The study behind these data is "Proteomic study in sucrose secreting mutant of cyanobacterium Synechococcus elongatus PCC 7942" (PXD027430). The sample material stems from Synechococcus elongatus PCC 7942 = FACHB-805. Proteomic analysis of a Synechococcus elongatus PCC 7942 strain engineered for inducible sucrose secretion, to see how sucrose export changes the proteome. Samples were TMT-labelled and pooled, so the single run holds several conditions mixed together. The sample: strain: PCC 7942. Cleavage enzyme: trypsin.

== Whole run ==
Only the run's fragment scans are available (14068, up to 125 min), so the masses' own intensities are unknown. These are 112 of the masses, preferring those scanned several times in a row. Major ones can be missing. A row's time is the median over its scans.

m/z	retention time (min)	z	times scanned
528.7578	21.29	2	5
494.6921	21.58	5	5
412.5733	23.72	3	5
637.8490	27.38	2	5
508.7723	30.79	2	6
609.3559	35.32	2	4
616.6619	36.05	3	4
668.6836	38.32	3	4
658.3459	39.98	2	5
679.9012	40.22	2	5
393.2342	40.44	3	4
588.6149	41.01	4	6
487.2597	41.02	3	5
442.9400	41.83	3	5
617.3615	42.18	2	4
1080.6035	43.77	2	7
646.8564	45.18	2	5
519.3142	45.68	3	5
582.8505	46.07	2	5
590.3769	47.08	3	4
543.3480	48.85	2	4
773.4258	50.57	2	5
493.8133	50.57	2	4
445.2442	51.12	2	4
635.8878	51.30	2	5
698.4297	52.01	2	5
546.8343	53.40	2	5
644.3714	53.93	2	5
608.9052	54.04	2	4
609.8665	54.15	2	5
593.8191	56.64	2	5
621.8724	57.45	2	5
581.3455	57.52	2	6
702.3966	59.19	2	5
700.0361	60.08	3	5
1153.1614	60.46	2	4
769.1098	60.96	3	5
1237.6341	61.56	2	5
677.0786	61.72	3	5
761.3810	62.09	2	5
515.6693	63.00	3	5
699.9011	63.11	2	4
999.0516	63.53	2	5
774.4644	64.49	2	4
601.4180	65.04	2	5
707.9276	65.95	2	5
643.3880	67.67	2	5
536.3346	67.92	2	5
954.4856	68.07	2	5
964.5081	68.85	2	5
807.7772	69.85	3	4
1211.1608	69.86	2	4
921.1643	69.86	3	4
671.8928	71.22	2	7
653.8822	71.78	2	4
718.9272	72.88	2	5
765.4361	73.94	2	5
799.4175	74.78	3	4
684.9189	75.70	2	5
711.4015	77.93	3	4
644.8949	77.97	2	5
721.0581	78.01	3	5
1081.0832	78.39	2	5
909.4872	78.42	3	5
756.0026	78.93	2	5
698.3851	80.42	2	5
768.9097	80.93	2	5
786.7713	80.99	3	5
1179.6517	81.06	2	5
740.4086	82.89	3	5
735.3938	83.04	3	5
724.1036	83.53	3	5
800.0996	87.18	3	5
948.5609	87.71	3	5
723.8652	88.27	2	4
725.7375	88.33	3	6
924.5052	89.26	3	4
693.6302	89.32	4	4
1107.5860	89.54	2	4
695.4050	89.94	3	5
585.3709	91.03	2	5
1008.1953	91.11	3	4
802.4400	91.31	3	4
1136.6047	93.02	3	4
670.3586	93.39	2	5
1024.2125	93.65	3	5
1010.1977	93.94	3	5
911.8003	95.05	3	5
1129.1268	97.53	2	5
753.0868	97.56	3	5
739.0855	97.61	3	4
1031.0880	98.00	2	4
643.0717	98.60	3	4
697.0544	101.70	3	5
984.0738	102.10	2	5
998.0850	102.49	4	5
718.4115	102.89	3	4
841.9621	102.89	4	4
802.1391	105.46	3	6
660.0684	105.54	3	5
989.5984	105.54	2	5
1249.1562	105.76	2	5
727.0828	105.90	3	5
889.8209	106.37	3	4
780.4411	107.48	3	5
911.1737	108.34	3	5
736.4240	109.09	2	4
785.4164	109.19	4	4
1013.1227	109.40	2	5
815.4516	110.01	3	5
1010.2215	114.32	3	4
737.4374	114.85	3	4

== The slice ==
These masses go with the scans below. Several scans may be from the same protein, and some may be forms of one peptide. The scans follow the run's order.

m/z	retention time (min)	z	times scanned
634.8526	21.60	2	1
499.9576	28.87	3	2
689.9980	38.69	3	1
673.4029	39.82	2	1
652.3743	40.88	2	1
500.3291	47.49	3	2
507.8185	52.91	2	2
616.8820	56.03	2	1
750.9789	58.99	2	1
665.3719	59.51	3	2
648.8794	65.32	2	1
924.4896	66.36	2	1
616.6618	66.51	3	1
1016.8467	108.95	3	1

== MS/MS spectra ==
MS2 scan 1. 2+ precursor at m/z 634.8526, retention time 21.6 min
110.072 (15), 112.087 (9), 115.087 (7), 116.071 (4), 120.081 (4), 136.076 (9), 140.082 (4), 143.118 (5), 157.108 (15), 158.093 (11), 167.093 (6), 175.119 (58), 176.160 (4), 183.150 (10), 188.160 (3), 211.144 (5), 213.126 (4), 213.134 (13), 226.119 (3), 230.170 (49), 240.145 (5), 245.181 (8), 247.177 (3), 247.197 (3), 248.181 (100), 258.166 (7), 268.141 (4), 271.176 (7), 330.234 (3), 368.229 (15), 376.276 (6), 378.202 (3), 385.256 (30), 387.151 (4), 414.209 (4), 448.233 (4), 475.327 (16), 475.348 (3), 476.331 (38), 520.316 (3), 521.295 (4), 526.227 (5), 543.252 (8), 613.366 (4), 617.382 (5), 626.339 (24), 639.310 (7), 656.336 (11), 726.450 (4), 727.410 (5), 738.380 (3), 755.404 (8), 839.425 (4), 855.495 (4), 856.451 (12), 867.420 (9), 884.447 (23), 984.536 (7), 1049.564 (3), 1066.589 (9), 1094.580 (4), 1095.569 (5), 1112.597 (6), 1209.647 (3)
Candidates, best first:
- RQEELVEPLR (prob. 99%)
From: PRC-barrel domain-containing protein (Synpcc7942_2044, Q31LJ5)
Peak annotations:
112.087	Imm-R-NH3
157.108	y1-H2O
158.093	y1-NH3
175.119	y1
268.141	b2-NH3
271.176	y2-NH3
368.229	y3-NH3
378.202	b6++
385.256	y3
387.151	int. QEE
414.209	b3
526.227	b4-NH3
543.252	b4
613.366	y5
626.339	prec-NH3++
639.310	b5-NH3
656.336	b5
726.450	y6
727.410	a6
738.380	b6-NH3
755.404	b6
855.495	y7
856.451	a7
867.420	b7-NH3
884.447	b7
984.536	y8
1066.589	a9
1094.580	b9
1095.569	y9-NH3
1112.597	y9

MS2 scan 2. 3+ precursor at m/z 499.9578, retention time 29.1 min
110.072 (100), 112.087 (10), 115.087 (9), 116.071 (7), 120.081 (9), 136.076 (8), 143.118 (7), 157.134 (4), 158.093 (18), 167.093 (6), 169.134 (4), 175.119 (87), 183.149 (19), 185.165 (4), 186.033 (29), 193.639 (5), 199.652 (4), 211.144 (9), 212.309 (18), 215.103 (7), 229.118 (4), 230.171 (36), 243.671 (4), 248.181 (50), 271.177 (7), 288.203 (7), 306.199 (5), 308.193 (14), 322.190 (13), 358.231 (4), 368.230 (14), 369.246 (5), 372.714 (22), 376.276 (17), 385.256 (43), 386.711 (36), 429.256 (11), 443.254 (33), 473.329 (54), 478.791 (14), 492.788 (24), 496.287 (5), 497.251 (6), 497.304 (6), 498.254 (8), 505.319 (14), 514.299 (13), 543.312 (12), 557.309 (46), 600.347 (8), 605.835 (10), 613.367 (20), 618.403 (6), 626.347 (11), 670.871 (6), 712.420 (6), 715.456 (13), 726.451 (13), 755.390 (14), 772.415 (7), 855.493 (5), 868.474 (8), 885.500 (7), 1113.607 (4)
Compared with scan 1, this peptide measures about 229.16 Da heavier. Recurring here: that scan's y1, y3, y5, y6 and y7. Moved by the same mass, divided by the ion's charge: scan 1's b4 to 772.415, b5 to 885.500, b6++ to 492.788, b7 to 1113.607.
Candidates, best first:
- [TMT6plex]-RQEELVEPLR (prob. 99%)
From: PRC-barrel domain-containing protein (Synpcc7942_2044, Q31LJ5)
Peak annotations:
112.087	Imm-R-NH3
158.093	y1-NH3
175.119	y1
183.149	int. PL-CO
193.639	b1++
211.144	int. PL
229.118	int. VE
230.171	intact tag
271.177	y2-NH3
288.203	y2
322.190	b3++
368.230	y3-NH3
385.256	y3
386.711	b4++
443.254	b5++
492.788	b6++
496.287	y4-H2O
497.304	b2-NH3
514.299	y4
557.309	b7++
605.835	b8++
613.367	y5
626.347	b3-NH3
726.451	y6
755.390	b4-NH3
772.415	b4
855.493	y7
868.474	b5-NH3
885.500	b5
1113.607	b7

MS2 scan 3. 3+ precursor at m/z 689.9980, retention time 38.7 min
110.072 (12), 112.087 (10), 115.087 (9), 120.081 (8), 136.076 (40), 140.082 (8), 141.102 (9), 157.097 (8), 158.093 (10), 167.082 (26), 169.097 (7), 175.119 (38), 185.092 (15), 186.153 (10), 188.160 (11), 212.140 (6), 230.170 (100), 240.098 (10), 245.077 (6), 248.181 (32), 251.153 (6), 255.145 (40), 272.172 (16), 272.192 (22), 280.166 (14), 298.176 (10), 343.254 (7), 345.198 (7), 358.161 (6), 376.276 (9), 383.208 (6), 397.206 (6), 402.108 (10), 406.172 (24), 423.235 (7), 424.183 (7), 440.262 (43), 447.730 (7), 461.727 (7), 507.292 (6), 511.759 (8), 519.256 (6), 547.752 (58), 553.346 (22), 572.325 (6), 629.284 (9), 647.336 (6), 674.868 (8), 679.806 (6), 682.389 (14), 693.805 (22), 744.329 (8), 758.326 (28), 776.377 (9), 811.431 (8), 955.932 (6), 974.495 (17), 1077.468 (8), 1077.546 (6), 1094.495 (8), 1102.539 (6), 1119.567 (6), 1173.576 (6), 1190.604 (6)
Candidates, best first:
- [TMT6plex]-DRYEEGDYEELPAPR (prob. 99%)
From: PRC-barrel domain-containing protein (Synpcc7942_2044, Q31LJ5)
Peak annotations:
112.087	Imm-R-NH3
136.076	Imm-Y
141.102	int. PA-CO
158.093	y1-NH3
169.097	int. PA
175.119	y1
230.170	intact tag
251.153	b2++
255.145	y2-NH3
272.172	y2
345.198	b1
397.206	b4++
423.235	y4-NH3
440.262	y4
461.727	b5++
547.752	b7++
553.346	y5
629.284	b8++
647.336	b3-NH3
682.389	y6
693.805	b9++
758.326	b10++
776.377	b4-NH3
811.431	y7
974.495	y8
1077.468	b7-NH3
1094.495	b7

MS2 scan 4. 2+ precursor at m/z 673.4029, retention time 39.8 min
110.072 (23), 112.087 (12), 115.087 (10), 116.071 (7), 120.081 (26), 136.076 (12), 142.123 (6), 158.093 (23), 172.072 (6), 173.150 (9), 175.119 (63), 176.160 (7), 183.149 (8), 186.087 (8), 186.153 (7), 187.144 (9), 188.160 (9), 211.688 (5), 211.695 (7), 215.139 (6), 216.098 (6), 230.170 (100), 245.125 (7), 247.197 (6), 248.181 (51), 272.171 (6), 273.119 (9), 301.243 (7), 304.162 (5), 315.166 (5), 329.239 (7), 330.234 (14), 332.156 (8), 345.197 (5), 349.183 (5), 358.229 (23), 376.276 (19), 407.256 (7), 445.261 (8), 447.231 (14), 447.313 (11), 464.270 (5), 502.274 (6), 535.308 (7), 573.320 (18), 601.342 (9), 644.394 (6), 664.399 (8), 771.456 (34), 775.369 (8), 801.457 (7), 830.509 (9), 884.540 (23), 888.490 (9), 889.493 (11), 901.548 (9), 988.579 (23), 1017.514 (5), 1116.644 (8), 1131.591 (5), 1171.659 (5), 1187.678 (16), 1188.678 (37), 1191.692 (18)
Candidates, best first:
- [TMT6plex]-QSAGVVLISSR (prob. 99%)
From: Zn-dependent hydrolase (Synpcc7942_0399, Q31R88)
Peak annotations:
112.087	Imm-R-NH3
158.093	y1-NH3
175.119	y1
216.098	int. SAG
230.170	intact tag
245.125	y2-NH3
315.166	int. SAGV
330.234	a1
332.156	y3-NH3
349.183	y3
358.229	b1
445.261	b2
573.320	b4
664.399	prec-H2O++
771.456	b6
830.509	y8
884.540	b7
901.548	y9
988.579	y10

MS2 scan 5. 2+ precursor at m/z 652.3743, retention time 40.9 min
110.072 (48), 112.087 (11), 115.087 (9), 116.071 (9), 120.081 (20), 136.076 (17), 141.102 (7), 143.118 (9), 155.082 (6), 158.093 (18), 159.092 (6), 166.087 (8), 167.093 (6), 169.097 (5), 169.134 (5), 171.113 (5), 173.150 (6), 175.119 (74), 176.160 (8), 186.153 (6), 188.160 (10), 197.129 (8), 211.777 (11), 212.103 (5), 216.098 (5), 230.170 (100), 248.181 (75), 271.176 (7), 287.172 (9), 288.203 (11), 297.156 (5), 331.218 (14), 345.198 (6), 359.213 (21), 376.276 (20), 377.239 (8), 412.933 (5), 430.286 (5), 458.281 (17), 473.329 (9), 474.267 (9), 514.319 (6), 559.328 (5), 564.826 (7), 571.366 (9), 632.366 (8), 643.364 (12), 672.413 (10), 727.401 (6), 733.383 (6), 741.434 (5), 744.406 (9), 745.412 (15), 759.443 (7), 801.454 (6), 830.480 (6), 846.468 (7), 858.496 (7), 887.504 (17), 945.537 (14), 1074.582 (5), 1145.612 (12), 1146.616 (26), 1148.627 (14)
Candidates, best first:
- [TMT6plex]-EVLTSAGLER (prob. 98%)
From: Protein-export membrane protein SecF (secF, Q31RZ6)
Peak annotations:
112.087	Imm-R-NH3
158.093	y1-NH3
175.119	y1
216.098	int. SAG
230.170	intact tag
331.218	a1
359.213	b1
430.286	a2
458.281	b2
474.267	y4
571.366	b3
643.364	prec-H2O++
672.413	b4
733.383	y7
741.434	b5-H2O
759.443	b5
830.480	b6
846.468	y8
887.504	b7
945.537	y9

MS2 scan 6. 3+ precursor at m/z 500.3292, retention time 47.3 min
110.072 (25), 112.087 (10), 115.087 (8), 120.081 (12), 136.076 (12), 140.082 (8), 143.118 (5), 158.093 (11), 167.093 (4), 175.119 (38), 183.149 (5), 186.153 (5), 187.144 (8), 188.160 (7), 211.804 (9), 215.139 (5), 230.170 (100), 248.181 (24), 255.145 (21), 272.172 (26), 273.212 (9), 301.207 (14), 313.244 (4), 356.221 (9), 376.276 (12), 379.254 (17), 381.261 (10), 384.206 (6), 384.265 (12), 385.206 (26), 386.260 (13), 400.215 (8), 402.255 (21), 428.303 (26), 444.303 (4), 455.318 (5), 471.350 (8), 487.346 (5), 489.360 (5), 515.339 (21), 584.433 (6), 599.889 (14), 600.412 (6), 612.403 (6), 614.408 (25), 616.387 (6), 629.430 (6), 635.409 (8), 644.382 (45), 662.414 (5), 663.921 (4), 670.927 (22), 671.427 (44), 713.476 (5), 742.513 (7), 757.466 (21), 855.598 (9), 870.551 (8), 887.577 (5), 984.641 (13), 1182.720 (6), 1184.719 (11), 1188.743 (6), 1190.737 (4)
Candidates, best first:
- [TMT6plex]-ATIELLK[TMT6plex]PR (prob. 99%)
From: Zn-dependent hydrolase (Synpcc7942_0399, Q31R88)
Peak annotations:
112.087	Imm-R-NH3
158.093	y1-NH3
175.119	y1
230.170	intact tag
255.145	y2-NH3
272.172	y2
273.212	a1
301.207	b1
356.221	int. IEL
402.255	b2
428.303	y5++
487.346	a3
515.339	b3
584.433	int. LLK[TMT6plex]
599.889	y8++
612.403	y3-NH3
614.408	b7++
616.387	a4
629.430	y3
644.382	b4
713.476	int. ELLK[TMT6plex]
742.513	y4
757.466	b5
855.598	y5
870.551	b6
984.641	y6

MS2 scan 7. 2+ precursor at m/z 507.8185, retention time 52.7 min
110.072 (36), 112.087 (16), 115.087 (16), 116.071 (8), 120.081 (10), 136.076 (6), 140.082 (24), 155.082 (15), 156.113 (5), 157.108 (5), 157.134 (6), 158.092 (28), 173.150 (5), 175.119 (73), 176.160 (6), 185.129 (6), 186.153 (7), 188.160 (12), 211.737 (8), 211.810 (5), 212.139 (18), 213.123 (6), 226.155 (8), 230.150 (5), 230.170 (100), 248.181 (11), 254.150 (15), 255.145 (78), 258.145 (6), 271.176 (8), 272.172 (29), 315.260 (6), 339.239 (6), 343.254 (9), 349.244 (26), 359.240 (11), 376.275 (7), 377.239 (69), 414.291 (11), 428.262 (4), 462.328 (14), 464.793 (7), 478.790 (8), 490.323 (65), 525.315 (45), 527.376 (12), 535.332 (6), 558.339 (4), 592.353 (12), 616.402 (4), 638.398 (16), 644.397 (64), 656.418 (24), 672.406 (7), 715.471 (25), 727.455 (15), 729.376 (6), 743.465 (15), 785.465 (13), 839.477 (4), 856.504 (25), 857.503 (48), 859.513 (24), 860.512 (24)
Candidates, best first:
- [TMT6plex]-FLPGVPR (prob. 99%)
From: PRC-barrel domain-containing protein (Synpcc7942_2044, Q31LJ5)
Peak annotations:
112.087	Imm-R-NH3
120.081	Imm-F
155.082	int. PG
157.108	y1-H2O
158.092	y1-NH3
175.119	y1
230.170	intact tag
254.150	int. PGV
255.145	y2-NH3
272.172	y2
349.244	a1
377.239	b1
428.262	y4
462.328	a2
490.323	b2
525.315	y5
616.402	a4
638.398	y6
644.397	b4
715.471	a5
743.465	b5

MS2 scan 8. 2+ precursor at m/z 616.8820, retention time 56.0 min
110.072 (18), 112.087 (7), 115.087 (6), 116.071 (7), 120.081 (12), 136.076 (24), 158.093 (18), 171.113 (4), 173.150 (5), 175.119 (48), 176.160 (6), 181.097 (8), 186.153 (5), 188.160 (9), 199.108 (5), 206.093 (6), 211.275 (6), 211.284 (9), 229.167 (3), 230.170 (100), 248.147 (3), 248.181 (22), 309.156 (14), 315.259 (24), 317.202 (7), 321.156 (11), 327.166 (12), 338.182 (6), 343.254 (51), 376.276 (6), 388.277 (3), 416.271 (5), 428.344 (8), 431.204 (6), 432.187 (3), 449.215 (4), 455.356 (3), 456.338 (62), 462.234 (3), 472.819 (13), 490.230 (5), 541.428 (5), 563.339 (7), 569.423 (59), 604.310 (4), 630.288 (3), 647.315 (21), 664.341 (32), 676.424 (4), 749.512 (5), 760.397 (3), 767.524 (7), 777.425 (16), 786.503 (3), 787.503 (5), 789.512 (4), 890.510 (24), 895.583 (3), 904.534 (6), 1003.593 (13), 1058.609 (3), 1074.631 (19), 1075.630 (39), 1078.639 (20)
Candidates, best first:
- [TMT6plex]-LIIPTQYR (prob. 99%)
From: Zn-dependent hydrolase (Synpcc7942_0399, Q31R88)
Peak annotations:
112.087	Imm-R-NH3
136.076	Imm-Y
158.093	y1-NH3
171.113	int. PT-CO
175.119	y1
181.097	int. PT-H2O
199.108	int. PT
230.170	intact tag
309.156	int. PTQ-H2O
315.259	a1
321.156	y2-NH3
327.166	int. PTQ
338.182	y2
343.254	b1
428.344	a2
449.215	y3-NH3
456.338	b2
490.230	int. PTQY
541.428	a3
569.423	b3
647.315	y5-NH3
664.341	y5
749.512	b5-H2O
760.397	y6-NH3
767.524	b5
777.425	y6
890.510	y7
895.583	b6
Probable co-eluting peptide: [TMT6plex]-SVFIIDPNK[TMT6plex]K[TMT6plex] [z=3] - y1 376.276, b2 416.271, b3 563.339, b4 676.424, b5 789.512, b6 904.534

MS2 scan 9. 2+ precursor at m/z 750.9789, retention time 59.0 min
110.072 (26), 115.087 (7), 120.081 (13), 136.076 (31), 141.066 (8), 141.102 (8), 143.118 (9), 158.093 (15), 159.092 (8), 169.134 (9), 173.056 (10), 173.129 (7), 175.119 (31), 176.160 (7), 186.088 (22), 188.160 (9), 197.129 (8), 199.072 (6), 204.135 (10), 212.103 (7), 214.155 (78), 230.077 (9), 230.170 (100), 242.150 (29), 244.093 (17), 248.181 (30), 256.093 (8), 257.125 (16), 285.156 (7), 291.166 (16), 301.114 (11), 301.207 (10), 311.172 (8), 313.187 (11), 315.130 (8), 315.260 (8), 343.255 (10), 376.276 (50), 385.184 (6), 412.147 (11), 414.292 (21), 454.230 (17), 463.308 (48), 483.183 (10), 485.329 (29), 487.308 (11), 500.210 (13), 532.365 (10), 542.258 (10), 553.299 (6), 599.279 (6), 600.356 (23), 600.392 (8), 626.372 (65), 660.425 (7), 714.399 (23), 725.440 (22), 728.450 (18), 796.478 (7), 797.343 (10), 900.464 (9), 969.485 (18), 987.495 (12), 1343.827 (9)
Candidates, best first:
- [TMT6plex]-LGSLQIQGVK[TMT6plex] (prob. 90%)
From: Zn-dependent hydrolase (Synpcc7942_0399, Q31R88)
Peak annotations:
230.170	intact tag
315.260	a1
343.255	b1
376.276	y1
487.308	b3
532.365	y3
600.392	b4
660.425	y4
728.450	b5

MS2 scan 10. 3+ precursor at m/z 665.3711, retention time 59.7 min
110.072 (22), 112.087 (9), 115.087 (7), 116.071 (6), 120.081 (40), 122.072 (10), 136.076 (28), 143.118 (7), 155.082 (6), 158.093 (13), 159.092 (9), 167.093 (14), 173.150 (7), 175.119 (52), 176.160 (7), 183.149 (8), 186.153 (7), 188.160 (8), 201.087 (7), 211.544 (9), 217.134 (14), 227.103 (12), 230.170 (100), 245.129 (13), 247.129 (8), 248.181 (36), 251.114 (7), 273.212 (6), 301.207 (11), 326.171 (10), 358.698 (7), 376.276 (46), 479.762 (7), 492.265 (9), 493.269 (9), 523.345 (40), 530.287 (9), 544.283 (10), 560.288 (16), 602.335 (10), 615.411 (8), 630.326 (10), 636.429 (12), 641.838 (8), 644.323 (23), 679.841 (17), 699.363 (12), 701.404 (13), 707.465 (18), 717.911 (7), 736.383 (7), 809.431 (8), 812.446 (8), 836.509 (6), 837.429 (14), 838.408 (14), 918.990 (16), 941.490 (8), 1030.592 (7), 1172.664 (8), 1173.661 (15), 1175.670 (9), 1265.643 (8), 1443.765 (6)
Candidates, best first:
- [TMT6plex]-NTDRLEEAEALFK[TMT6plex] (prob. 99%)
From: MEKHLA domain-containing protein (Synpcc7942_0268, Q31RL9)
Peak annotations:
112.087	Imm-R-NH3
120.081	Imm-F
230.170	intact tag
358.698	b4++
376.276	y1
479.762	b6++
523.345	y2
544.283	b7++
560.288	b3
636.429	y3
644.323	b9++
679.841	b10++
699.363	b4-NH3
707.465	y4
717.911	y10++
736.383	b11++
812.446	b5-NH3
836.509	y5
941.490	b6-NH3

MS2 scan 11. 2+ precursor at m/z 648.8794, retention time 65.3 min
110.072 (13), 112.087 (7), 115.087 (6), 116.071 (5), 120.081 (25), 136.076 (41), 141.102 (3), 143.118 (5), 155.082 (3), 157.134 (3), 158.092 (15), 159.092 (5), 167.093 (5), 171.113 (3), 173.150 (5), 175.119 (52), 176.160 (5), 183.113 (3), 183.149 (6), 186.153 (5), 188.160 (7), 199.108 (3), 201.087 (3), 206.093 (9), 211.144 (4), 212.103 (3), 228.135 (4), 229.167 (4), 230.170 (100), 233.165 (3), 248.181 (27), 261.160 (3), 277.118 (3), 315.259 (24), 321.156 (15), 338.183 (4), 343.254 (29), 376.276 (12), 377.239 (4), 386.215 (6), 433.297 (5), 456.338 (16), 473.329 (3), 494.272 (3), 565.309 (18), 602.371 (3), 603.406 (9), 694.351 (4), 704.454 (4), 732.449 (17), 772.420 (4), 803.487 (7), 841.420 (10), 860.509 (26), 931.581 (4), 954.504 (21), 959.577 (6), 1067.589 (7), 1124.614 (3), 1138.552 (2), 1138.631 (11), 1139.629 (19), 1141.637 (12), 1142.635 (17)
Candidates, best first:
- [TMT6plex]-ILFEAGVYR (prob. 99%)
From: Zn-dependent hydrolase (Synpcc7942_0399, Q31R88)
Peak annotations:
112.087	Imm-R-NH3
120.081	Imm-F
136.076	Imm-Y
158.092	y1-NH3
175.119	y1
201.087	int. EA
228.135	int. AGV
230.170	intact tag
233.165	int. LF-CO
261.160	int. LF
277.118	int. FE
315.259	a1
321.156	y2-NH3
338.183	y2
343.254	b1
456.338	b2
494.272	y4
565.309	y5
603.406	b3
694.351	y6
704.454	a4
732.449	b4
803.487	b5
841.420	y7
860.509	b6
931.581	a7
954.504	y8
959.577	b7

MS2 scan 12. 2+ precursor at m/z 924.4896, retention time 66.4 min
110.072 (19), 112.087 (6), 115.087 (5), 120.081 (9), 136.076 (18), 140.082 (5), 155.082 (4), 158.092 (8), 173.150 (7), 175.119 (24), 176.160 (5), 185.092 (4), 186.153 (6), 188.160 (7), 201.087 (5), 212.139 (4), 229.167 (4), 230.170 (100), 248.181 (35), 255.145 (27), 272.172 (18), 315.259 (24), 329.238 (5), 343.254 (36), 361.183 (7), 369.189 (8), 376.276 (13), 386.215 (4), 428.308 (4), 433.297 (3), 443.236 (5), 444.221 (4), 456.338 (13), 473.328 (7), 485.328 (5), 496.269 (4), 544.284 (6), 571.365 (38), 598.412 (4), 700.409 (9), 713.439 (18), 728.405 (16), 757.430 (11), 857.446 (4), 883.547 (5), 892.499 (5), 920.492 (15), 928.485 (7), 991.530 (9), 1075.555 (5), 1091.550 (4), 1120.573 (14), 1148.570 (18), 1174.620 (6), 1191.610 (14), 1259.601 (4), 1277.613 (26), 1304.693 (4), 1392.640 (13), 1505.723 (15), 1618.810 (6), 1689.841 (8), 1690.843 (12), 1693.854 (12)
Candidates, best first:
- [TMT6plex]-LLDEGYAEAITGNPR (prob. 99%)
From: Zn-dependent hydrolase (Synpcc7942_0399, Q31R88)
Peak annotations:
112.087	Imm-R-NH3
136.076	Imm-Y
158.092	y1-NH3
175.119	y1
201.087	int. AE
230.170	intact tag
255.145	y2-NH3
272.172	y2
315.259	a1
343.254	b1
369.189	y3-NH3
386.215	y3
443.236	y4
456.338	b2
544.284	y5
571.365	b3
700.409	b4
728.405	y7
757.430	b5
857.446	y8
892.499	a6
920.492	b6
928.485	y9
991.530	b7
1091.550	y10
1120.573	b8
1148.570	y11
1191.610	b9
1259.601	y12-H2O
1277.613	y12
1304.693	b10
1392.640	y13
1505.723	y14

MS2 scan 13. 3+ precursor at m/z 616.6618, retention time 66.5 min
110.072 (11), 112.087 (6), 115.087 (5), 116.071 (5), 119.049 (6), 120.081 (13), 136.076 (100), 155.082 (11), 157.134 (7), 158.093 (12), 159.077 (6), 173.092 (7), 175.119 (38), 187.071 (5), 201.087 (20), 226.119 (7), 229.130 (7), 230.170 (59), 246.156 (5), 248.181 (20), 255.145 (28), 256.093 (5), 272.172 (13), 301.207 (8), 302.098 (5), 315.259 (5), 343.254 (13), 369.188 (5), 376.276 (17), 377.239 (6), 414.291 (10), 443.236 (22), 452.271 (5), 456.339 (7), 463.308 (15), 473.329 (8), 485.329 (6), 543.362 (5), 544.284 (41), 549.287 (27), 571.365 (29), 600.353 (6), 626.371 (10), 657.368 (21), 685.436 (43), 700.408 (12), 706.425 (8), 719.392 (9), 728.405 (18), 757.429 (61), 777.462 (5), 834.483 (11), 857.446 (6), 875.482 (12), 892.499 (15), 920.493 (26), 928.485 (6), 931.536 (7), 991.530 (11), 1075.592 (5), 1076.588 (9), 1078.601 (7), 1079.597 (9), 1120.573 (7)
Same neutral mass as scan 12, at another charge and at about the same time. Shared peaks include scan 12's b8, y1, y2, y4, y5, y7, y8 and y9.
Candidates, best first:
- [TMT6plex]-LLDEGYAEAITGNPR (prob. 99%)
From: Zn-dependent hydrolase (Synpcc7942_0399, Q31R88)
Peak annotations:
112.087	Imm-R-NH3
136.076	Imm-Y
158.093	y1-NH3
159.077	int. TG
173.092	int. AE-CO
175.119	y1
187.071	int. EG
201.087	int. AE
230.170	intact tag
255.145	y2-NH3
272.172	y2
302.098	int. DEG
315.259	a1
343.254	b1
369.188	y3-NH3
443.236	y4
456.339	b2
544.284	y5
571.365	b3
657.368	y6
700.408	b4
728.405	y7
757.429	b5
857.446	y8
892.499	a6
920.493	b6
928.485	y9
991.530	b7
1120.573	b8

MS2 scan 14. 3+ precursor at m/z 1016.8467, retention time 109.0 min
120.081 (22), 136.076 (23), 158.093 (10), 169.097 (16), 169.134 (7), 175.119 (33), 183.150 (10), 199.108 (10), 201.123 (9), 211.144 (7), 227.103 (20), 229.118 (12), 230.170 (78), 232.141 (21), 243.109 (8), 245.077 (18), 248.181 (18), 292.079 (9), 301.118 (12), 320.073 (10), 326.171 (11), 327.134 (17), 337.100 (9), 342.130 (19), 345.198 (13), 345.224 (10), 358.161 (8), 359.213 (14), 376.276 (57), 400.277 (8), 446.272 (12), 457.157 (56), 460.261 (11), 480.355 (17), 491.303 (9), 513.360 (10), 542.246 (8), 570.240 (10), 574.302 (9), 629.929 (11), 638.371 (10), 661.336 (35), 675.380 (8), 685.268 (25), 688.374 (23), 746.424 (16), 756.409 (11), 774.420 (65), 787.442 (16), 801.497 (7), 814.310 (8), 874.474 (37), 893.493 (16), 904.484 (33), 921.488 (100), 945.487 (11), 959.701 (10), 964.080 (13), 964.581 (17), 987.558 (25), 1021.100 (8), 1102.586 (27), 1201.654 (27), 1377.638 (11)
Candidates, best first:
- [TMT6plex]-ETNSLFPEDDIDEIVDLSVNQTLGR (prob. 99%)
From: Protein-export membrane protein SecF (secF, Q31RZ6)
Peak annotations:
120.081	Imm-F
158.093	y1-NH3
175.119	y1
199.108	int. PE-CO
201.123	int. SL
227.103	int. PE
229.118	int. DI
230.170	intact tag
232.141	y2
243.109	int. NQ
245.077	int. ED
342.130	int. PED
345.224	y3
358.161	int. IDE
359.213	b1
446.272	y4
457.157	int. PEDD
460.261	b2
570.240	int. PEDDI
574.302	b3
661.336	b4
685.268	int. PEDDID
688.374	y6
746.424	a5
756.409	b5-H2O
774.420	b5
787.442	y7
874.474	y8
893.493	a6
921.488	b6
987.558	y9
1102.586	y10
1201.654	y11
1377.638	b10

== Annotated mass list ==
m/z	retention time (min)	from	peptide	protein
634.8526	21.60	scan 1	RQEELVEPLR	PRC-barrel domain-containing protein (Q31LJ5)
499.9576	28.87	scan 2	[TMT6plex]-RQEELVEPLR	PRC-barrel domain-containing protein (Q31LJ5)
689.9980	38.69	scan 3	[TMT6plex]-DRYEEGDYEELPAPR	PRC-barrel domain-containing protein (Q31LJ5)
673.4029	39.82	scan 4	[TMT6plex]-QSAGVVLISSR	Zn-dependent hydrolase (Q31R88)
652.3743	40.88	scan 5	[TMT6plex]-EVLTSAGLER	secF
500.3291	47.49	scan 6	[TMT6plex]-ATIELLK[TMT6plex]PR	Zn-dependent hydrolase (Q31R88)
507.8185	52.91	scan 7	[TMT6plex]-FLPGVPR	PRC-barrel domain-containing protein (Q31LJ5)
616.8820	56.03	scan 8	[TMT6plex]-LIIPTQYR	Zn-dependent hydrolase (Q31R88)
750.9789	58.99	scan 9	[TMT6plex]-LGSLQIQGVK[TMT6plex]	Zn-dependent hydrolase (Q31R88)
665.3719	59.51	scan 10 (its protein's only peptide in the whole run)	[TMT6plex]-NTDRLEEAEALFK[TMT6plex]	MEKHLA domain-containing protein (Q31RL9) (rests on one peptide)
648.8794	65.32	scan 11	[TMT6plex]-ILFEAGVYR	Zn-dependent hydrolase (Q31R88)
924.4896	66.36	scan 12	[TMT6plex]-LLDEGYAEAITGNPR	Zn-dependent hydrolase (Q31R88)
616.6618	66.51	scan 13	[TMT6plex]-LLDEGYAEAITGNPR	Zn-dependent hydrolase (Q31R88)
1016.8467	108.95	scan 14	[TMT6plex]-ETNSLFPEDDIDEIVDLSVNQTLGR	secF

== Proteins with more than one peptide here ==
- Scans 1, 2, 3 and 7: 3 peptides of PRC-barrel domain-containing protein (Synpcc7942_2044, Q31LJ5). These scans cover residues 54-60, 228-237 and 267-281 of its 337 residues.
- Scans 4, 6, 8, 9, 11, 12 and 13: 6 peptides of Zn-dependent hydrolase (Synpcc7942_0399, Q31R88). These scans cover residues 72-116 and 184-200 of its 250 residues.
- Scans 5 and 14: 2 peptides of Protein-export membrane protein SecF (secF, Q31RZ6). These scans cover residues 72-81 and 223-247 of its 314 residues.